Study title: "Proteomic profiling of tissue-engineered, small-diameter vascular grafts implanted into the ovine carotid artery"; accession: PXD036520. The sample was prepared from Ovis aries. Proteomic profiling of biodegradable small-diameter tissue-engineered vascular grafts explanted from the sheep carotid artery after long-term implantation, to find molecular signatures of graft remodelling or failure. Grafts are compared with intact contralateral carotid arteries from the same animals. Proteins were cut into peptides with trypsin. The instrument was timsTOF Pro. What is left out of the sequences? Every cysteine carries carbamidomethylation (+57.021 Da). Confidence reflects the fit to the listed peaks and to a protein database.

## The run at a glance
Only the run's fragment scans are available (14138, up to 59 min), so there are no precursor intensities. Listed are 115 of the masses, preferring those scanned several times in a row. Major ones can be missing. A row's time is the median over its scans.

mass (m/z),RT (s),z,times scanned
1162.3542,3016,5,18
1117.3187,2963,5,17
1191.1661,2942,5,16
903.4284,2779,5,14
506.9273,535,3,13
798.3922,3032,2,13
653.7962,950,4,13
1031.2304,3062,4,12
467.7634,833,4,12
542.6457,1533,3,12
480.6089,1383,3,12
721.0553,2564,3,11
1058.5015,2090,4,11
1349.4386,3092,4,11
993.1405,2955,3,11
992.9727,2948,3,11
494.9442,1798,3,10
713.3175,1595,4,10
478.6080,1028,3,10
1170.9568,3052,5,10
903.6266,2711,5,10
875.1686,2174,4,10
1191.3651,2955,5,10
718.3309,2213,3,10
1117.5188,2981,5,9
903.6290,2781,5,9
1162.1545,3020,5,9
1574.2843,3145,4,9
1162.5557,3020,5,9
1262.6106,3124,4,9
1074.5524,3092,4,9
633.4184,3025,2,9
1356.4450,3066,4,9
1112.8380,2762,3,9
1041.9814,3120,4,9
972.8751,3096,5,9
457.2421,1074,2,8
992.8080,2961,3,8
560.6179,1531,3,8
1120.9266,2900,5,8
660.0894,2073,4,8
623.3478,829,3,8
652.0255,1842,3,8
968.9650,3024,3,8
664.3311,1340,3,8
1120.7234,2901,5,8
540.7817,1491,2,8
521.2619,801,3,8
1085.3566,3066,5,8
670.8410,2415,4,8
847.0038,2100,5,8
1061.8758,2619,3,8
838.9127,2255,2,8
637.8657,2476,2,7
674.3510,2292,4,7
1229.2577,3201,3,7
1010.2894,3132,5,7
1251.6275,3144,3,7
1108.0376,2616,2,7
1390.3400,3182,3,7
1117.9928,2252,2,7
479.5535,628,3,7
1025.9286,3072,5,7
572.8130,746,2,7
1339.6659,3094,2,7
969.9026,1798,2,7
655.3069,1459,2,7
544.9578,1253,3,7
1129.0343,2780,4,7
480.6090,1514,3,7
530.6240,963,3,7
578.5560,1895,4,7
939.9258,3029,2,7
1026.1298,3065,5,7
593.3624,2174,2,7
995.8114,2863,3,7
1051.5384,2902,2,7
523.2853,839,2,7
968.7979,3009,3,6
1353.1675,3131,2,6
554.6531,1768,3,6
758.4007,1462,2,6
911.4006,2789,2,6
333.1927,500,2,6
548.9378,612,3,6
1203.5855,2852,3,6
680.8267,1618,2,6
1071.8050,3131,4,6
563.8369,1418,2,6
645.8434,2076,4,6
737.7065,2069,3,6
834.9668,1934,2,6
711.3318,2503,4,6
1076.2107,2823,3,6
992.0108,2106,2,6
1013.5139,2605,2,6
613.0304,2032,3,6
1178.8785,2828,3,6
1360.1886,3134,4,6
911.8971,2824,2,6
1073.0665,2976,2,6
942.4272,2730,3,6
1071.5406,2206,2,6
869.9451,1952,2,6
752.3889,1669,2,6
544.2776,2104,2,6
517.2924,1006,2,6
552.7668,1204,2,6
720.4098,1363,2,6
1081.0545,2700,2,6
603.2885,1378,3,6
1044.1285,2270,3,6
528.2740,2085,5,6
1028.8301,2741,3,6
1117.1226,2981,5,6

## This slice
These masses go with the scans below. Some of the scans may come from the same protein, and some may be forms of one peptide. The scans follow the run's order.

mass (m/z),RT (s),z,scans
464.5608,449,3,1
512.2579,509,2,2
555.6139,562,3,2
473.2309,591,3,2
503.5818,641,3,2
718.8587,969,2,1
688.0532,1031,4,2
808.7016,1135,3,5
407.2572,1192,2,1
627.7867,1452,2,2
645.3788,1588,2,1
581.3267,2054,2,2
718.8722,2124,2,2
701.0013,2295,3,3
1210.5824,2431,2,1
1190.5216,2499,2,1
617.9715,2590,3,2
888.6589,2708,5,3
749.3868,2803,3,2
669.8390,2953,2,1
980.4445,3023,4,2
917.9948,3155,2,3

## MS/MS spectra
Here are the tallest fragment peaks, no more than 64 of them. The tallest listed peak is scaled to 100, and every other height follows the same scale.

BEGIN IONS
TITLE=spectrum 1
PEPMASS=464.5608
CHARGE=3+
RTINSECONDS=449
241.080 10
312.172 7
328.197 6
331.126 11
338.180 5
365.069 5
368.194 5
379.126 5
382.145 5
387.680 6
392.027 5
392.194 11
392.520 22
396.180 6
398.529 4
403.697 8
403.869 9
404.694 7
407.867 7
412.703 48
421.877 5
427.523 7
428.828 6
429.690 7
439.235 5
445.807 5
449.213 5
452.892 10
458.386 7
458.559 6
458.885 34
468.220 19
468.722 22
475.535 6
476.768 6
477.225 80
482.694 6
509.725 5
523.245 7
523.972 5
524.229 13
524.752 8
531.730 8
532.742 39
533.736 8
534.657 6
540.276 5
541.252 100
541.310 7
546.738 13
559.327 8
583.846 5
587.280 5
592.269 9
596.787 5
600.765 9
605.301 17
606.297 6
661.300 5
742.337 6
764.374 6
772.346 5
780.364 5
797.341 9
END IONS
First choice: (pyro)-QAKQESNEYRR
Est. probability: 0.99
Other candidates: none
Fragment matches: y8++ at 541.252 | y7++ at 477.225 | y6++ at 412.703 | y8-NH3++ at 532.742 | precursor-NH3+++ at 458.885 | y7-H2O++ isotope at 468.722 | y7-H2O++ at 468.220 | y9++ at 605.301 | internal ESN at 331.126 | b10-NH3++ at 600.765 | y9+++ at 403.869 | y6-H2O++ at 403.697 | internal AKQ at 328.197 | precursor-H2O+++ at 458.559 | y4-NH3 at 606.297 | b4 at 439.235 | internal EYR at 449.213 | y9-NH3++ at 596.787

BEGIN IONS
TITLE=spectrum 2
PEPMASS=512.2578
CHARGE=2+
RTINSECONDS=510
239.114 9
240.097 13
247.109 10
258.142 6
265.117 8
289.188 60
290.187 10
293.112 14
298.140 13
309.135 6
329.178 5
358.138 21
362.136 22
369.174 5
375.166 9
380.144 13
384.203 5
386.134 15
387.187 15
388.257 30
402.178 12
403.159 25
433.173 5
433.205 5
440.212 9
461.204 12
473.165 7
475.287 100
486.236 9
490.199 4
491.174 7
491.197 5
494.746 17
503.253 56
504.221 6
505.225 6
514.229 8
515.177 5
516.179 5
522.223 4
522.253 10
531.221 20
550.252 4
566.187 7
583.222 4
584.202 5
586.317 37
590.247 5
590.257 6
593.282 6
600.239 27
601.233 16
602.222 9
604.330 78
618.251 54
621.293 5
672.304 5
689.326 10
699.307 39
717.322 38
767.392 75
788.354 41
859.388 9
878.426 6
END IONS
First choice: QQYESVAAK
Est. probability: 0.99
Other candidates: none
Fragment matches: y5 at 475.287 | y6 at 604.330 | y7 at 767.392 | y3 at 289.188 | precursor-H2O++ at 503.253 | b5-H2O at 618.251 | b7-H2O at 788.354 | b6-H2O at 717.322 | y6-H2O at 586.317 | y4 at 388.257 | b3-NH3 at 403.159 | internal YES-H2O at 362.136 | b4-H2O at 531.221 | internal ESVA at 387.187 | internal YE at 293.112 | b2-NH3 at 240.097 | internal YES at 380.144 | b3-H2O at 402.178 | b2-H2O at 239.114 | b8-H2O at 859.388 | internal YE-CO at 265.117 | y8-NH3 at 878.426 | y7++ at 384.203

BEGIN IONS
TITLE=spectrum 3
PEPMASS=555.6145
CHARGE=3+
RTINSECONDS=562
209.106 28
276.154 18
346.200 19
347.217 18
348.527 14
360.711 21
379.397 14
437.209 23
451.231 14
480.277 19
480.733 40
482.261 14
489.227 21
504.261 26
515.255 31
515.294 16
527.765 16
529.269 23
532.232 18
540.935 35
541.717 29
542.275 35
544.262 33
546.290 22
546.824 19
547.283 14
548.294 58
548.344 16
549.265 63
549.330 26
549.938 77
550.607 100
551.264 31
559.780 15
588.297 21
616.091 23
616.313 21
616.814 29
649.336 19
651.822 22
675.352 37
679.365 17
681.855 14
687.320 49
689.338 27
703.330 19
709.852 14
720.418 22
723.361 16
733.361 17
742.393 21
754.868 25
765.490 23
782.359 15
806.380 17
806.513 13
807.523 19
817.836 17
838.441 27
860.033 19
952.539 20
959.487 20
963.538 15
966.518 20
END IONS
First choice: RMFGGPGTASRPSSTR
Est. probability: 0.90
Other candidates: none
Fragment matches: precursor-NH3+++ at 549.938 | b5 at 549.265 | b11-NH3++ at 551.264 | b3-H2O++ at 209.106 | y15++ at 754.868 | y5-H2O at 529.269 | b13++ at 651.822 | b7 at 703.330 | b5-NH3 at 532.232 | b11++ at 559.780 | y5 at 547.283

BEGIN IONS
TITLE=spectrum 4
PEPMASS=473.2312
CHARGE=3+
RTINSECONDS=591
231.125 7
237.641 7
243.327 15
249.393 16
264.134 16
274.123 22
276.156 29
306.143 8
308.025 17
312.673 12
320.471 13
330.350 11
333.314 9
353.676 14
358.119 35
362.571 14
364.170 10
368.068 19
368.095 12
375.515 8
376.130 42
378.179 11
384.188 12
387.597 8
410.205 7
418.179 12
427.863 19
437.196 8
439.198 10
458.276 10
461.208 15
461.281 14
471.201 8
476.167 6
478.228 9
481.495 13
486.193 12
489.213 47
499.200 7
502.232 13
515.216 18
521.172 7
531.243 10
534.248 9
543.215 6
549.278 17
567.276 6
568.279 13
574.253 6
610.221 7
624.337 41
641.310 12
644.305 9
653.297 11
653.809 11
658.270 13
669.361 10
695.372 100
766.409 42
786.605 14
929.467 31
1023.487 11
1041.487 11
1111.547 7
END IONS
First choice: ICSQYAAYGKEK
Est. probability: 0.99
Other candidates: none
Fragment matches: y6 at 695.372 | b4 at 489.213 | y7 at 766.409 | internal CSQ at 376.130 | y5 at 624.337 | internal CSQ-H2O at 358.119 | y8 at 929.467 | y2 at 276.156 | b2 at 274.123 | y5++ at 312.673 | internal YGKE at 478.228 | b4-H2O at 471.201 | internal YAA at 306.143

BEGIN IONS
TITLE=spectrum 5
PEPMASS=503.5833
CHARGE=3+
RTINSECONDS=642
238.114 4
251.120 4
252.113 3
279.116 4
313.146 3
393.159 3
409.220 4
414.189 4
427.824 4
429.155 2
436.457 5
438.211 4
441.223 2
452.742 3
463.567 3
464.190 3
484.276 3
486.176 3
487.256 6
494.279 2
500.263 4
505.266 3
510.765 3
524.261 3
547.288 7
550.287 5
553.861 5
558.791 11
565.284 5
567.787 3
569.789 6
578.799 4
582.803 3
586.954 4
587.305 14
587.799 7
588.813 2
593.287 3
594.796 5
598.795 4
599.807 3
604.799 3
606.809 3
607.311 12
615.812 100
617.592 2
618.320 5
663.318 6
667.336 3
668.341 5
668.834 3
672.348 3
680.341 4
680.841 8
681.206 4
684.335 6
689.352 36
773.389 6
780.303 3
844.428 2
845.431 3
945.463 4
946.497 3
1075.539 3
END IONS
First choice: MFGGPGTASRPSSTR
Est. probability: 0.90
Other candidates: none
Fragment matches: y13++ at 615.812 | y14++ at 689.352 | y12++ at 587.305 | y11++ at 558.791 | y14-NH3++ at 680.841 | y5 at 547.288 | y7-NH3 at 773.389 | y14-H2O++ at 680.341 | y9-NH3 at 945.463 | b2 at 279.116 | a2 at 251.120 | y13-H2O++ at 606.809 | b4 at 393.159 | y8-NH3 at 844.428

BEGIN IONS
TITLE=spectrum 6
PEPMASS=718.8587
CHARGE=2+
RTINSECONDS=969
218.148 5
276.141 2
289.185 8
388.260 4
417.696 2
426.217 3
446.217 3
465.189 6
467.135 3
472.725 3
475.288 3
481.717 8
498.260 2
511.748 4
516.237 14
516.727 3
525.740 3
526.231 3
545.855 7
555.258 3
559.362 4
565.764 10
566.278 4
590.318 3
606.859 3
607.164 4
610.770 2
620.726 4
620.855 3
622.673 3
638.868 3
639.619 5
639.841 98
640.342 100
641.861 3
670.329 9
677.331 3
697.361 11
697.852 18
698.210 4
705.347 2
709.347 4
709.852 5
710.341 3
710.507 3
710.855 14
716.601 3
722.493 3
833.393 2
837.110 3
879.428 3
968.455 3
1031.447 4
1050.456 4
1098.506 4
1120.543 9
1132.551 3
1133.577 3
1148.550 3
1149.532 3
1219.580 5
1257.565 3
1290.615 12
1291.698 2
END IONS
Compared with scan 2, this peptide measures about 413.20 Da heavier. Recurring here: scan 2's y3, y4 and y5.
First choice: (carb)-DVRQQYESVAAK
Est. probability: 0.75
Other candidates: none
Fragment matches: y11++ isotope at 640.342 | y11++ at 639.841 | b8-H2O++ at 516.237 | b11 at 1290.615 | b9-H2O++ at 565.764 | a9 at 1120.543 | b5 at 670.329 | b7++ at 481.717 | y3 at 289.185 | b10 at 1219.580 | precursor-H2O++ at 709.852 | y2 at 218.148 | y4 at 388.260 | b8-H2O at 1031.447 | y10++ at 590.318 | b8-NH3++ at 516.727 | y5 at 475.288 | precursor-NH3++ at 710.341 | b9 at 1148.550 | b6 at 833.393

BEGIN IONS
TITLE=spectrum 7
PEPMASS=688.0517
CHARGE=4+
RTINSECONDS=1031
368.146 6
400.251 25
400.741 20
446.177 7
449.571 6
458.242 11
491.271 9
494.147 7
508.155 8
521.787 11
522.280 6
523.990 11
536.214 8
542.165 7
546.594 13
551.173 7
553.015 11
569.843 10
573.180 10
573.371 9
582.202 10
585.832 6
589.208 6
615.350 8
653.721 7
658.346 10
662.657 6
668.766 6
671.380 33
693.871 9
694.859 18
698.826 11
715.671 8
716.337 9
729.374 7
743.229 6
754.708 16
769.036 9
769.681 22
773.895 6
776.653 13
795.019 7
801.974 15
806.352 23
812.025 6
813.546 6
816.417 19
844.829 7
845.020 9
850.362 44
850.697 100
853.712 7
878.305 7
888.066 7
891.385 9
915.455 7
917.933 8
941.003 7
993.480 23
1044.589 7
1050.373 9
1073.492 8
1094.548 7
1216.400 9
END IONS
First choice: SLDECCHSESSAACLNEKGPQLTR
Est. probability: 0.90
Other candidates: none
Fragment matches: y22+++ isotope at 850.697 | y22+++ at 850.362 | y6 at 671.380 | y7++ at 400.251 | y15++ at 816.417 | y9++ at 521.787 | y11++ at 658.346 | y12++ at 693.871 | y19+++ at 715.671 | y13++ at 729.374 | y17-H2O++ at 915.455 | y23+++ at 888.066 | y21+++ at 812.025

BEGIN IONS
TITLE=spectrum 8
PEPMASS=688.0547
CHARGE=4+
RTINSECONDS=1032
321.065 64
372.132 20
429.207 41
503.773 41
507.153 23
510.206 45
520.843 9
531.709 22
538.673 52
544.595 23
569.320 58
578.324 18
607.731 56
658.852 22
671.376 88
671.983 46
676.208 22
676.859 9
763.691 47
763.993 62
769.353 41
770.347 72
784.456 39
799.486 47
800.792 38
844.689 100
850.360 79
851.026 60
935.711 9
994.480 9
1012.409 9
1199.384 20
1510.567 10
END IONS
First choice: SLDECCHSESSAACLNEKGPQLTR
Est. probability: 0.60
Other candidates: none
Fragment matches: y6 at 671.376 | y22+++ at 850.360 | y10-H2O++ at 569.320 | y7 at 799.486 | internal NEKG at 429.207 | y10++ at 578.324

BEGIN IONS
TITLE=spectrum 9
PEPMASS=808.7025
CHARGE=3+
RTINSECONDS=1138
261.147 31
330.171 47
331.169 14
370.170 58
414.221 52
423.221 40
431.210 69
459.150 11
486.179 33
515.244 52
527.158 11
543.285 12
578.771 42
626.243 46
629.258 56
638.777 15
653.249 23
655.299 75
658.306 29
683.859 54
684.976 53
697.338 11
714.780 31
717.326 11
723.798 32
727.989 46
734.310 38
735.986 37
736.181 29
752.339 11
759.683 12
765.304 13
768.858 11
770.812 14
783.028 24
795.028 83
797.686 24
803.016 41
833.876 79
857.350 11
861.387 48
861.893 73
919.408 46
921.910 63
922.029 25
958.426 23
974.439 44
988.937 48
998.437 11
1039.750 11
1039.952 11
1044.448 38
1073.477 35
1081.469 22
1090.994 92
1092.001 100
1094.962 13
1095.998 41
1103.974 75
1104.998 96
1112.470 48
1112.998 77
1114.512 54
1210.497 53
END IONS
First choice: TVETR(cit)DGQVINETSQHHDDLE
Est. probability: 0.60
Other candidates: TVETRDGQVIN(deam)ETSQHHDDLE (confidence 0.20); TVETRDGQ(deam)VINETSQHHDDLE (confidence 0.05)
The site of the modification is ambiguous.
Fragment matches (top candidate): y19-NH3++ at 1103.974 | y15++ isotope at 861.893 | b4 at 431.210 | y10 at 1210.497 | y15++ at 861.387 | y17-NH3++ at 988.937 | y19++ at 1112.470 | b3 at 330.171 | precursor-NH3+++ at 803.016 | b19-H2O++ at 1073.477 | y2 at 261.147 | y9 at 1081.469 | y6 at 765.304 | y13++ at 768.858

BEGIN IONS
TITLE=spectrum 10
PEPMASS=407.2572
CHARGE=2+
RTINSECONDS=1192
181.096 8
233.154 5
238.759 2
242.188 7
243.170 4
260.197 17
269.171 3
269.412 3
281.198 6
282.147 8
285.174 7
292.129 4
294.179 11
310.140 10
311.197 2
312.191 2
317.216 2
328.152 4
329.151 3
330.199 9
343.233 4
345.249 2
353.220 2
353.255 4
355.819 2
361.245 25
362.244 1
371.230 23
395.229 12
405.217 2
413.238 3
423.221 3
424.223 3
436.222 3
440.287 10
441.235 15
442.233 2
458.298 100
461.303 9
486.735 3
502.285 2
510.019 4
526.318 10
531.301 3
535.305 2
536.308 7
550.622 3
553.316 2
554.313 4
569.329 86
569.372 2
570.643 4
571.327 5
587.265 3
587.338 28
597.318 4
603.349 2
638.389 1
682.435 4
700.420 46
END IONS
First choice: ILEPTLK
Est. probability: 0.99
Other candidates: none
Fragment matches: y4 at 458.298 | y5-H2O at 569.329 | y6 at 700.420 | y5 at 587.338 | y3 at 361.245 | y2 at 260.197 | internal LEPT at 441.235 | y5++ at 294.179 | internal EPT-H2O at 310.140 | y4-H2O at 440.287 | b5-H2O at 536.308 | y2-H2O at 242.188 | y2-NH3 at 243.170 | internal EPT at 328.152 | b5 at 554.313 | y3-H2O at 343.233 | internal PTL at 312.191

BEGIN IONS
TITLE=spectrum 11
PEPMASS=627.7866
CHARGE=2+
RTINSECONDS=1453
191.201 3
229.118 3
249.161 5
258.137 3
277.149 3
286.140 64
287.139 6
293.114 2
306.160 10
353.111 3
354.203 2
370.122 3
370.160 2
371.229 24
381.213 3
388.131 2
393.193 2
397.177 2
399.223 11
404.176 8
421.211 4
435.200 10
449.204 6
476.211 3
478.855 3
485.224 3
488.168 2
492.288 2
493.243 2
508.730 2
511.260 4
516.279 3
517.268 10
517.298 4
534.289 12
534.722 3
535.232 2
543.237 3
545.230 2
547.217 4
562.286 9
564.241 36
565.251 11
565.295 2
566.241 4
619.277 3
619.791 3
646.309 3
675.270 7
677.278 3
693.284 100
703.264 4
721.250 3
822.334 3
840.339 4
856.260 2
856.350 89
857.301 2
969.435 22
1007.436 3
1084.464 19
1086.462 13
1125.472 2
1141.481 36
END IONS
First choice: LGDLYEEEMR
Est. probability: 0.99
Other candidates: none
Fragment matches: y5 at 693.284 | y6 at 856.350 | b3 at 286.140 | y9 at 1141.481 | y4 at 564.241 | a4 at 371.229 | y7 at 969.435 | y8 at 1084.464 | a5 at 534.289 | b4 at 399.223 | y3 at 435.200 | y2 at 306.160 | b5 at 562.286 | y5-H2O at 675.270 | internal GDLY at 449.204 | y4-NH3 at 547.217 | b4-H2O at 381.213 | y7++ at 485.224 | precursor-NH3++ at 619.277 | y7-H2O++ at 476.211 | internal DL at 229.118 | internal YE at 293.114

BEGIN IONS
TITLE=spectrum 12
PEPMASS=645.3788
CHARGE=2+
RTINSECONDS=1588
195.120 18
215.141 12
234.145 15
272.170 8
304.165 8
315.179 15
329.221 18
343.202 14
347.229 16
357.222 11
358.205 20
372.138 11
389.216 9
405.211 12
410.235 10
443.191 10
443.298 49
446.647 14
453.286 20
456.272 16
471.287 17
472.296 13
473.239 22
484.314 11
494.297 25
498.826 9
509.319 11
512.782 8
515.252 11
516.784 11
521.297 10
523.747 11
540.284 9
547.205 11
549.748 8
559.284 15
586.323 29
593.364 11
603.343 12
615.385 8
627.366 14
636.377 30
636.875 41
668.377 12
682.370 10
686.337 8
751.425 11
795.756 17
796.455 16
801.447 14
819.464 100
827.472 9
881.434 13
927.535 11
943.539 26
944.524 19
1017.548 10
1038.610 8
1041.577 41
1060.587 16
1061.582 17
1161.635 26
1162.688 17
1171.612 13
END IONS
First choice: KTQIPEVFLSK
Est. probability: 0.99
Other candidates: none
Fragment matches: y7 at 819.464 | a4 at 443.298 | precursor-NH3++ at 636.875 | precursor-H2O++ at 636.377 | internal PEVFL at 586.323 | y10 at 1161.635 | b8 at 943.539 | y4 at 494.297 | internal PEVF at 473.239 | b4-H2O at 453.286 | b3 at 358.205 | y3-H2O at 329.221 | b4 at 471.287 | y9 isotope at 1061.582 | y3 at 347.229 | b7 at 796.455 | y9 at 1060.587 | y2 at 234.145 | y7-H2O at 801.447 | y5 at 593.364 | y7++ at 410.235 | b9-H2O at 1038.610

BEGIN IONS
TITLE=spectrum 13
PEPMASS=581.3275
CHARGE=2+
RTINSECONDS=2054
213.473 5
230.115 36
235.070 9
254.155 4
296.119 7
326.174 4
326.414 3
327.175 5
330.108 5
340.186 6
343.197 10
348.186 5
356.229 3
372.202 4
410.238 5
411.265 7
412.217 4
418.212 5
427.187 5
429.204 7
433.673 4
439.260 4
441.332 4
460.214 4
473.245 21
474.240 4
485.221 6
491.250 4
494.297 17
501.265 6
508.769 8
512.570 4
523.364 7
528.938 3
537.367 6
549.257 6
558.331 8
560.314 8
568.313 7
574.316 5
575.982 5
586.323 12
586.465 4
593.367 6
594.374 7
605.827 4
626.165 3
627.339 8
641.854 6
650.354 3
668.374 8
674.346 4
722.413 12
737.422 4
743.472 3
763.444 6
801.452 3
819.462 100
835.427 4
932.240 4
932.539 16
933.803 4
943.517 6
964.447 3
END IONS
Relative to scan 12, the neutral mass is about 128.10 Da lighter. Shared peaks include scan 12's y4, y5, y7 and y7++.
First choice: TQIPEVFLSK
Est. probability: 0.99
Other candidates: none
Fragment matches: y7 at 819.462 | b2 at 230.115 | y4 at 494.297 | y8 at 932.539 | y6 at 722.413 | internal PEVFL at 586.323 | b3 at 343.197 | b6 at 668.374 | y5 at 593.367 | internal IPE at 340.186 | y7++ at 410.238 | b3-NH3 at 326.174 | y7-H2O at 801.452 | b6-H2O at 650.354

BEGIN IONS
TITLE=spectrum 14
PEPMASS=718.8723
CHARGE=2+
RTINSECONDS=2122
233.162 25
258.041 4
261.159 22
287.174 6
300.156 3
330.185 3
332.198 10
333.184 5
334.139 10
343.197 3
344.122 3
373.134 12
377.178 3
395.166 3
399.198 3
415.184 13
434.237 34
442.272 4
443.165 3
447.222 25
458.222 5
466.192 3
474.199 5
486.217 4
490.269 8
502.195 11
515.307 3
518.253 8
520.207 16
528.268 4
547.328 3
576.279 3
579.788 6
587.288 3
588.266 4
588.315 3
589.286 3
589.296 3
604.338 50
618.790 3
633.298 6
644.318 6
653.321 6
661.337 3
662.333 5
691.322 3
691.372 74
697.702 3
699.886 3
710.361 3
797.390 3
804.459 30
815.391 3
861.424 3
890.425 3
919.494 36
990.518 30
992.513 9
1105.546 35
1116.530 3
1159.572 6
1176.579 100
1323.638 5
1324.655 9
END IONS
First choice: IFADADLSGITGTR
Est. probability: 0.99
Other candidates: none
Fragment matches: y12 at 1176.579 | y7 at 691.372 | y6 at 604.338 | y9 at 919.494 | y11 at 1105.546 | y4 at 434.237 | y8 at 804.459 | y10 at 990.518 | a2 at 233.162 | b4 at 447.222 | b2 at 261.159 | internal DADL at 415.184 | internal ADAD at 373.134 | internal FAD at 334.139 | b3 at 332.198 | b5 at 518.253 | y13-H2O++ at 653.321 | b6 at 633.298 | y12-H2O++ at 579.788 | y12-NH3 at 1159.572 | y3 at 333.184 | y13++ at 662.333 | y13 at 1323.638 | y5 at 547.328 | b9 at 890.425 | precursor-NH3++ at 710.361 | b8-H2O at 815.391 | internal ADL at 300.156

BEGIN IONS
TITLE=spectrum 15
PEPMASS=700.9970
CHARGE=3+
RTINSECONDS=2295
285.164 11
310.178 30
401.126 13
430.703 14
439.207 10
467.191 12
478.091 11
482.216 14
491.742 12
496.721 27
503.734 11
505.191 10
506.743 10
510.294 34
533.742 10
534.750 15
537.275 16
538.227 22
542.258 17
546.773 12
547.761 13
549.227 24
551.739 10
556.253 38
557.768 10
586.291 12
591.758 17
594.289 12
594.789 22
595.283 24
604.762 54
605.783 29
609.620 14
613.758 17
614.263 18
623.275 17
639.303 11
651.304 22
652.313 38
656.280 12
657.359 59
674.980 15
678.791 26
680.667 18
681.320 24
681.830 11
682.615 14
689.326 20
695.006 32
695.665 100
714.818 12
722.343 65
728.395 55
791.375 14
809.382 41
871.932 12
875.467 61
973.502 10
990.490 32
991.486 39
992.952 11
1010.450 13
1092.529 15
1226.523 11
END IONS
First choice: VDDHALASSNTDFAFSLYK
Est. probability: 0.99
Other candidates: none
Fragment matches: b7 at 722.343 | y7 at 875.467 | y5 at 657.359 | y6 at 728.395 | b12-H2O++ at 604.762 | b8 at 809.382 | y8 isotope at 991.486 | b11++ at 556.253 | y4 at 510.294 | y8 at 990.490 | precursor-H2O+++ at 695.006 | y2 at 310.178 | b10-H2O++ at 496.721 | b13-NH3++ at 678.791 | y12-H2O++ at 681.320 | y10-NH3++ at 594.789 | b5 at 538.227 | b6 at 651.304 | b12++ isotope at 614.263 | b12++ at 613.758 | y9-H2O++ at 537.275 | b8-H2O at 791.375 | b10 at 1010.450 | y10-H2O++ at 594.289 | b4 at 467.191 | y18-NH3++ at 992.952 | b12 at 1226.523

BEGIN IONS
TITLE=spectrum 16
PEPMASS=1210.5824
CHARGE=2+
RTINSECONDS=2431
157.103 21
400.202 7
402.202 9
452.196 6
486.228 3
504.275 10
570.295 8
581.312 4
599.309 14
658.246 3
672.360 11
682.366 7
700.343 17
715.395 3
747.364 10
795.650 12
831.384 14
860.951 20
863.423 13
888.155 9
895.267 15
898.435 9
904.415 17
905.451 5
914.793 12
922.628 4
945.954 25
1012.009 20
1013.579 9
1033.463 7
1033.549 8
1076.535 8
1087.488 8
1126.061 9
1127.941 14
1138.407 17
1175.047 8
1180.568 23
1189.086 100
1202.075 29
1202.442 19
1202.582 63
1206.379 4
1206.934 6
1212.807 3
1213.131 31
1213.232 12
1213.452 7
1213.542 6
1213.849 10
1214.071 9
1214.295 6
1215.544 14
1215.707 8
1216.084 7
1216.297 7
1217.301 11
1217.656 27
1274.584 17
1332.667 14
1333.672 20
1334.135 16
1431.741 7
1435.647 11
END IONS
First choice: (carb)-QVQSLTCEVDALKGTNESLER
Est. probability: 0.40
Other candidates: none
Fragment matches: precursor-NH3++ isotope at 1202.582 | precursor-NH3++ at 1202.075 | y11 at 1217.656 | y12 isotope at 1333.672 | b11 at 1274.584 | b5 at 599.309 | y7-NH3 at 831.384 | y12 at 1332.667 | y4 at 504.275 | y6 at 747.364 | y13 at 1431.741 | b5-H2O at 581.312 | b4 at 486.228

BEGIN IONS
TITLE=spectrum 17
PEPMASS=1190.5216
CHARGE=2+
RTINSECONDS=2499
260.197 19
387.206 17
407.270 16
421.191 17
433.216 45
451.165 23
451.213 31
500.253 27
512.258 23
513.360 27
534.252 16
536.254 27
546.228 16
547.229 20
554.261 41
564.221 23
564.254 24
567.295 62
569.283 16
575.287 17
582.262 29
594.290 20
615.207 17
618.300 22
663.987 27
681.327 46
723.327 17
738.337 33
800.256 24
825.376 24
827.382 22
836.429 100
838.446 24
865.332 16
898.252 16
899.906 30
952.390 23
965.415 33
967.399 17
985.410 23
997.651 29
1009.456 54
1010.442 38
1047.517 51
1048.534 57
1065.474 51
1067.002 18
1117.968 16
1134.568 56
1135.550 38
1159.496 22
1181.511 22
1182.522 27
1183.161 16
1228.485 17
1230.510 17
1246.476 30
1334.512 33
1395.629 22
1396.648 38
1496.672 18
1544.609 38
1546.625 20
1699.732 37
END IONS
First choice: SYLSMVGSCCTSPNPTACFLK
Est. probability: 0.99
Other candidates: none
Fragment matches: y7 at 836.429 | y4 at 567.295 | y10 at 1134.568 | y9 at 1047.517 | y19++ at 1065.474 | b6 at 681.327 | b4-H2O at 433.216 | a5 at 554.261 | b14 at 1544.609 | y15 at 1699.732 | y17++ at 965.415 | b7 at 738.337 | b4 at 451.213 | b11 at 1246.476 | y16++ at 899.906 | b5 at 582.262 | b5-H2O at 564.254 | b8 at 825.376 | b9 at 985.410 | y11++ at 618.300 | precursor-H2O++ at 1181.511 | y12 at 1395.629 | y2 at 260.197 | internal CFL at 421.191 | b9-H2O at 967.399 | b11-H2O at 1228.485 | y3 at 407.270

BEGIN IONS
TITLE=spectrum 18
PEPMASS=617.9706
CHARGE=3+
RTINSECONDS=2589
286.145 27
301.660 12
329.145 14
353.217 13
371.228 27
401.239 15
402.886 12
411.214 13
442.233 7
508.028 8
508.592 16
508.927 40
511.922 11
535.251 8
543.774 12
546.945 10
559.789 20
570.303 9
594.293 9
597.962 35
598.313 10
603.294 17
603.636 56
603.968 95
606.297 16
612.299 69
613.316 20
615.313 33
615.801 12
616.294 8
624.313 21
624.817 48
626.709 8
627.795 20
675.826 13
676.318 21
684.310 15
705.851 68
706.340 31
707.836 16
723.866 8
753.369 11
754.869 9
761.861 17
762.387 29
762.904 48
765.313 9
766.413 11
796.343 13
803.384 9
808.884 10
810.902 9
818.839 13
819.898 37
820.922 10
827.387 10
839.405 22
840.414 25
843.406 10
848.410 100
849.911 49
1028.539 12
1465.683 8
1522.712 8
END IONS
First choice: (carb)-LGDLYEEEMRELRR
Est. probability: 0.80
Other candidates: none
Fragment matches: y13++ at 848.410 | precursor-NH3+++ at 612.299 | y10++ at 705.851 | y12++ at 819.898 | y9-H2O++ at 615.313 | y11++ at 762.387 | b13++ at 839.405 | y9++ at 624.313 | y8++ at 559.789 | y11+++ at 508.592 | b3 at 329.145 | y9-NH3++ at 615.801 | y11-H2O++ at 753.369 | y12-H2O++ at 810.902 | b4 at 442.233

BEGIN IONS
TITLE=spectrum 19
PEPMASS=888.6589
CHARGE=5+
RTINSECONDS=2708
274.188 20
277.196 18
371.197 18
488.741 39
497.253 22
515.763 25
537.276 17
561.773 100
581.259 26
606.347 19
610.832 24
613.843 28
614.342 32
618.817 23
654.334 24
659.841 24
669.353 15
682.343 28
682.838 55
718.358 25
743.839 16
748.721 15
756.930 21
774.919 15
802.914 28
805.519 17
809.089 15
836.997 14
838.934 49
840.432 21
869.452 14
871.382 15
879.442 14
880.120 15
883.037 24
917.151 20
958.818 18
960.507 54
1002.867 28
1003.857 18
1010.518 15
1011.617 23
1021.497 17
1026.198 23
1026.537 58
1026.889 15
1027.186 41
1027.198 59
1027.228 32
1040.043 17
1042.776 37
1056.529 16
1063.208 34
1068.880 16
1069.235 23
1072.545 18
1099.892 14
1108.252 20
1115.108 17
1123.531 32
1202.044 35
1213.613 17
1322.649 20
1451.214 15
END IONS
First choice: KLHDEEIQELQAQIQEQHVQIDMDVSKPDLTAALRDVR
Est. probability: 0.60
Other candidates: none
Fragment matches: b9++ at 561.773 | y27+++ isotope at 1026.537 | b8-NH3++ at 488.741 | y11++ isotope at 614.342 | y11++ at 613.843 | b11++ at 682.343 | y27+++ at 1026.198 | b8++ at 497.253 | y2 at 274.188 | y3-H2O at 371.197 | y28+++ at 1068.880 | b20+++ at 809.089 | y23+++ at 879.442

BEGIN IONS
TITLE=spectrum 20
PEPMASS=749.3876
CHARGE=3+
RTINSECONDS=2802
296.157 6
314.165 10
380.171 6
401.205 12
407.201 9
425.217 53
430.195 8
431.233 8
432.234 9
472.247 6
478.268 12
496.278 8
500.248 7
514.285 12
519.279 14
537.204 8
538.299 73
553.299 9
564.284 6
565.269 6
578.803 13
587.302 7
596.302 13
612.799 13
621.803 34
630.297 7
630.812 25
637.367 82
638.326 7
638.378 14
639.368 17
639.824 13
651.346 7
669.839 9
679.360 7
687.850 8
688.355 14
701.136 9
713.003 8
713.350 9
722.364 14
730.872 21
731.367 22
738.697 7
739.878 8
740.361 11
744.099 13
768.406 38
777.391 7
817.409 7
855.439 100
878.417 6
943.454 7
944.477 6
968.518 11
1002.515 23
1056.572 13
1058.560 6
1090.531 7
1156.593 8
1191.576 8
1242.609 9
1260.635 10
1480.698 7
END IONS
First choice: ELASLGKEDFTSLSMVLYSR
Est. probability: 0.99
Other candidates: none
Fragment matches: y7 at 855.439 | y5 at 637.367 | y4 at 538.299 | y3 at 425.217 | y6 at 768.406 | b12-H2O++ at 630.812 | y18++ at 1002.515 | b14-NH3++ at 731.367 | b14-H2O++ at 730.872 | y9-H2O++ at 519.279 | y10++ at 578.803 | b12++ at 639.824 | b11++ at 596.302 | b4 at 401.205 | b5 at 514.285 | y8 at 968.518 | b12-H2O at 1260.635 | b3 at 314.165 | b6-H2O at 553.299 | y3-H2O at 407.201 | b5-H2O at 496.278 | internal LSMV at 431.233 | b13-NH3++ at 687.850 | b14++ at 739.878 | y10 at 1156.593 | internal GKED at 430.195 | b11 at 1191.576 | b11-H2O++ at 587.302 | b10 at 1090.531 | b9++ at 472.247 | b3-H2O at 296.157

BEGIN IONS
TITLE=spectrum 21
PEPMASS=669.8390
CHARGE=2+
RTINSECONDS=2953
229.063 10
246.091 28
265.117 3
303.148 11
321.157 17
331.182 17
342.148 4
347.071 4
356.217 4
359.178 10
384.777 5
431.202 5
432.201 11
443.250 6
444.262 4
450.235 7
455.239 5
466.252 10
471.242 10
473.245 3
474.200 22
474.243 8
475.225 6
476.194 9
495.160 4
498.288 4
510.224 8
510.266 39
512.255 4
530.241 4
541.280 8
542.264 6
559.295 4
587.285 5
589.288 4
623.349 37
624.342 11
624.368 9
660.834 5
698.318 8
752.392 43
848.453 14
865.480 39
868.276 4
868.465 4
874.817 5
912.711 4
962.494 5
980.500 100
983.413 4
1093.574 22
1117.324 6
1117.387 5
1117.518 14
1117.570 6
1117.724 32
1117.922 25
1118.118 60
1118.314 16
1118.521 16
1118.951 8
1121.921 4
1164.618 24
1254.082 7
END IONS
First choice: (carb)-MALDIEIATYR
Est. probability: 0.80
Other candidates: none
Fragment matches: y8 at 980.500 | y6 at 752.392 | y7 at 865.480 | y4 at 510.266 | y5 at 623.349 | b2 at 246.091 | y10 at 1164.618 | y9 at 1093.574 | b4 at 474.200 | a3 at 331.182 | y2-NH3 at 321.157 | y7-NH3 at 848.453 | internal LDIE at 471.242 | b3 at 359.178 | b6-H2O at 698.318 | y8-H2O at 962.494 | b5 at 587.285 | precursor-H2O++ at 660.834 | internal IEI at 356.217 | internal TY at 265.117

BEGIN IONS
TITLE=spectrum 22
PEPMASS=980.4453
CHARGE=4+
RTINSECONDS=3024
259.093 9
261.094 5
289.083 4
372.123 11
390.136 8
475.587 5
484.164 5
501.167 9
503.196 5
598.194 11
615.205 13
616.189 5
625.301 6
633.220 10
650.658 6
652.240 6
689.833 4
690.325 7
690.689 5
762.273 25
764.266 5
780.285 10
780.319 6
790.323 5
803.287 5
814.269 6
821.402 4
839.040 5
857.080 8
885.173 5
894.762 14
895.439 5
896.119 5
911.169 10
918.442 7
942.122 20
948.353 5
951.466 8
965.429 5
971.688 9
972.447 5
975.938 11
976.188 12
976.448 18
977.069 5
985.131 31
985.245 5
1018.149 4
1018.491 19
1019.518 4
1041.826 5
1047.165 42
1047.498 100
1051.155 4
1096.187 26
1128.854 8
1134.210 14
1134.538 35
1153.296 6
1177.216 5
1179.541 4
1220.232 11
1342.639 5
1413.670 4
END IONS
First choice: EMEENFSVEAANYQDTIGRLQDEIQNMKEEMAR
Est. probability: 0.90
Other candidates: none
Fragment matches: y27+++ isotope at 1047.498 | y27+++ at 1047.165 | y29+++ isotope at 1134.538 | y25+++ at 985.131 | y28+++ at 1096.187 | b6-H2O at 762.273 | y24+++ at 942.122 | precursor-NH3++++ isotope at 976.448 | y22+++ at 894.762 | y29+++ at 1134.210 | b5-H2O at 615.205 | precursor-NH3++++ at 976.188 | precursor-H2O++++ at 975.938 | y31+++ at 1220.232 | b3-H2O at 372.123 | b6 at 780.285 | b5 at 633.220 | internal EE at 259.093 | b4-H2O at 501.167 | b3 at 390.136 | y23+++ at 918.442 | y10++ at 625.301 | b5-NH3 at 616.189 | y30+++ at 1177.216 | b2 at 261.094 | y11++ at 689.833 | y26+++ at 1018.149

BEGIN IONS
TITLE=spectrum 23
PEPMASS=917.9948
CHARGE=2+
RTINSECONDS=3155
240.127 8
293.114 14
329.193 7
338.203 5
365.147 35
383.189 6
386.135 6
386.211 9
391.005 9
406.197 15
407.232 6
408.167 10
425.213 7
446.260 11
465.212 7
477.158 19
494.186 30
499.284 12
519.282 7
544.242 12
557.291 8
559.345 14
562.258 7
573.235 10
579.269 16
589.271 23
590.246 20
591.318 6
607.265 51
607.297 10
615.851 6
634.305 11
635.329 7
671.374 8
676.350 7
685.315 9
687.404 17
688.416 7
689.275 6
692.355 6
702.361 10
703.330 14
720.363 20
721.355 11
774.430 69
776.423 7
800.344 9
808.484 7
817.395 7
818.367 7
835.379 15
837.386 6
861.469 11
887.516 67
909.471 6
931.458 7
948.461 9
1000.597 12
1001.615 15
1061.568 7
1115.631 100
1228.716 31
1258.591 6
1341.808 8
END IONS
First choice: SNYELIDILSQLGIEK
Est. probability: 0.99
Other candidates: none
Fragment matches: y10 at 1115.631 | y7 at 774.430 | y8 at 887.516 | b5 at 607.265 | b3 at 365.147 | y11 at 1228.716 | b4 at 494.186 | b5-H2O at 589.271 | b5-NH3 at 590.246 | b6 at 720.363 | b4-NH3 at 477.158 | y6 at 687.404 | internal YEL at 406.197 | b7 at 835.379 | y5 at 559.345 | internal YE at 293.114 | b6-NH3 at 703.330 | y9 at 1000.597 | y4 at 446.260 | b8 at 948.461 | y12 at 1341.808 | b8-NH3 at 931.458 | b7-NH3 at 818.367 | internal YELI at 519.282 | b9 at 1061.568 | precursor-NH3++ at 909.471

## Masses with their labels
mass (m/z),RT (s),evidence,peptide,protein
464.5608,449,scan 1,(pyro)-QAKQESNEYRR,Vimentin (A0A6P3EK74)
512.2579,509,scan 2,QQYESVAAK,Vimentin (A0A6P3EK74)
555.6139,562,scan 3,RMFGGPGTASRPSSTR,Vimentin (A0A6P3EK74)
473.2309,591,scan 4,ICSQYAAYGKEK,GC vitamin D binding protein (A0AC11ANI3)
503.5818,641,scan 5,MFGGPGTASRPSSTR,Vimentin (A0A6P3EK74)
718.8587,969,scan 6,(carb)-DVRQQYESVAAK (uncertain),"Vimentin (A0A6P3EK74), if the peptide is right"
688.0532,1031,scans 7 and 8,SLDECCHSESSAACLNEKGPQLTR,GC vitamin D binding protein (A0AC11ANI3)
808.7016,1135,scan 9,TVETR(cit)DGQVINETSQHHDDLE (site uncertain),Vimentin (A0A6P3EK74)
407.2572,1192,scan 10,ILEPTLK,GC vitamin D binding protein (A0AC11ANI3)
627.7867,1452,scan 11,LGDLYEEEMR,Vimentin (A0A6P3EK74)
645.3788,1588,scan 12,KTQIPEVFLSK,GC vitamin D binding protein (A0AC11ANI3)
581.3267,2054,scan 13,TQIPEVFLSK,GC vitamin D binding protein (A0AC11ANI3)
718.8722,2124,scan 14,IFADADLSGITGTR,Serpin domain-containing protein (A0A835ZPL0)
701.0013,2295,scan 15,VDDHALASSNTDFAFSLYK,a variant or close relative of Serpin domain-containing protein (A0A835ZPL0)
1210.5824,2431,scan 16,(carb)-QVQSLTCEVDALKGTNESLER (only a guess),"Vimentin (A0A6P3EK74), if the peptide is right"
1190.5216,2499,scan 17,SYLSMVGSCCTSPNPTACFLK,GC vitamin D binding protein (A0AC11ANI3)
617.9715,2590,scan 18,(carb)-LGDLYEEEMRELRR (uncertain),"Vimentin (A0A6P3EK74), if the peptide is right"
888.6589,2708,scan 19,KLHDEEIQELQAQIQEQHVQIDMDVSKPDLTAALRDVR (uncertain),"Vimentin (A0A6P3EK74), if the peptide is right"
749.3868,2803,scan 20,ELASLGKEDFTSLSMVLYSR,GC vitamin D binding protein (A0AC11ANI3)
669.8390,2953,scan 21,(carb)-MALDIEIATYR (uncertain),"Vimentin (A0A6P3EK74), if the peptide is right"
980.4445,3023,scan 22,EMEENFSVEAANYQDTIGRLQDEIQNMKEEMAR,Vimentin (A0A6P3EK74)
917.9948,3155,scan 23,SNYELIDILSQLGIEK,Serpin domain-containing protein (A0A835ZPL0)

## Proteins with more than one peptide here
- Scans 1, 2, 3, 5, 9, 11 and 22: 7 peptides of Vimentin (JEQ12_004197, A0A6P3EK74). These scans cover residues 13-28, 146-155, 274-282, 311-321, 346-378 and 446-466 of its 466 residues. Scans 6, 16, 18, 19 and 21 may belong here too.
- Scans 4, 7, 10, 12, 13, 17 and 20: 7 peptides of GC vitamin D binding protein (GC, A0AC11ANI3). These scans cover residues 31-50, 181-201, 219-230 and 353-394 of its 475 residues. Scan 8 may belong here too.
- Scans 14, 15 and 23: 3 peptides of Serpin domain-containing protein (JEQ12_008022, A0A835ZPL0) or of its close relatives.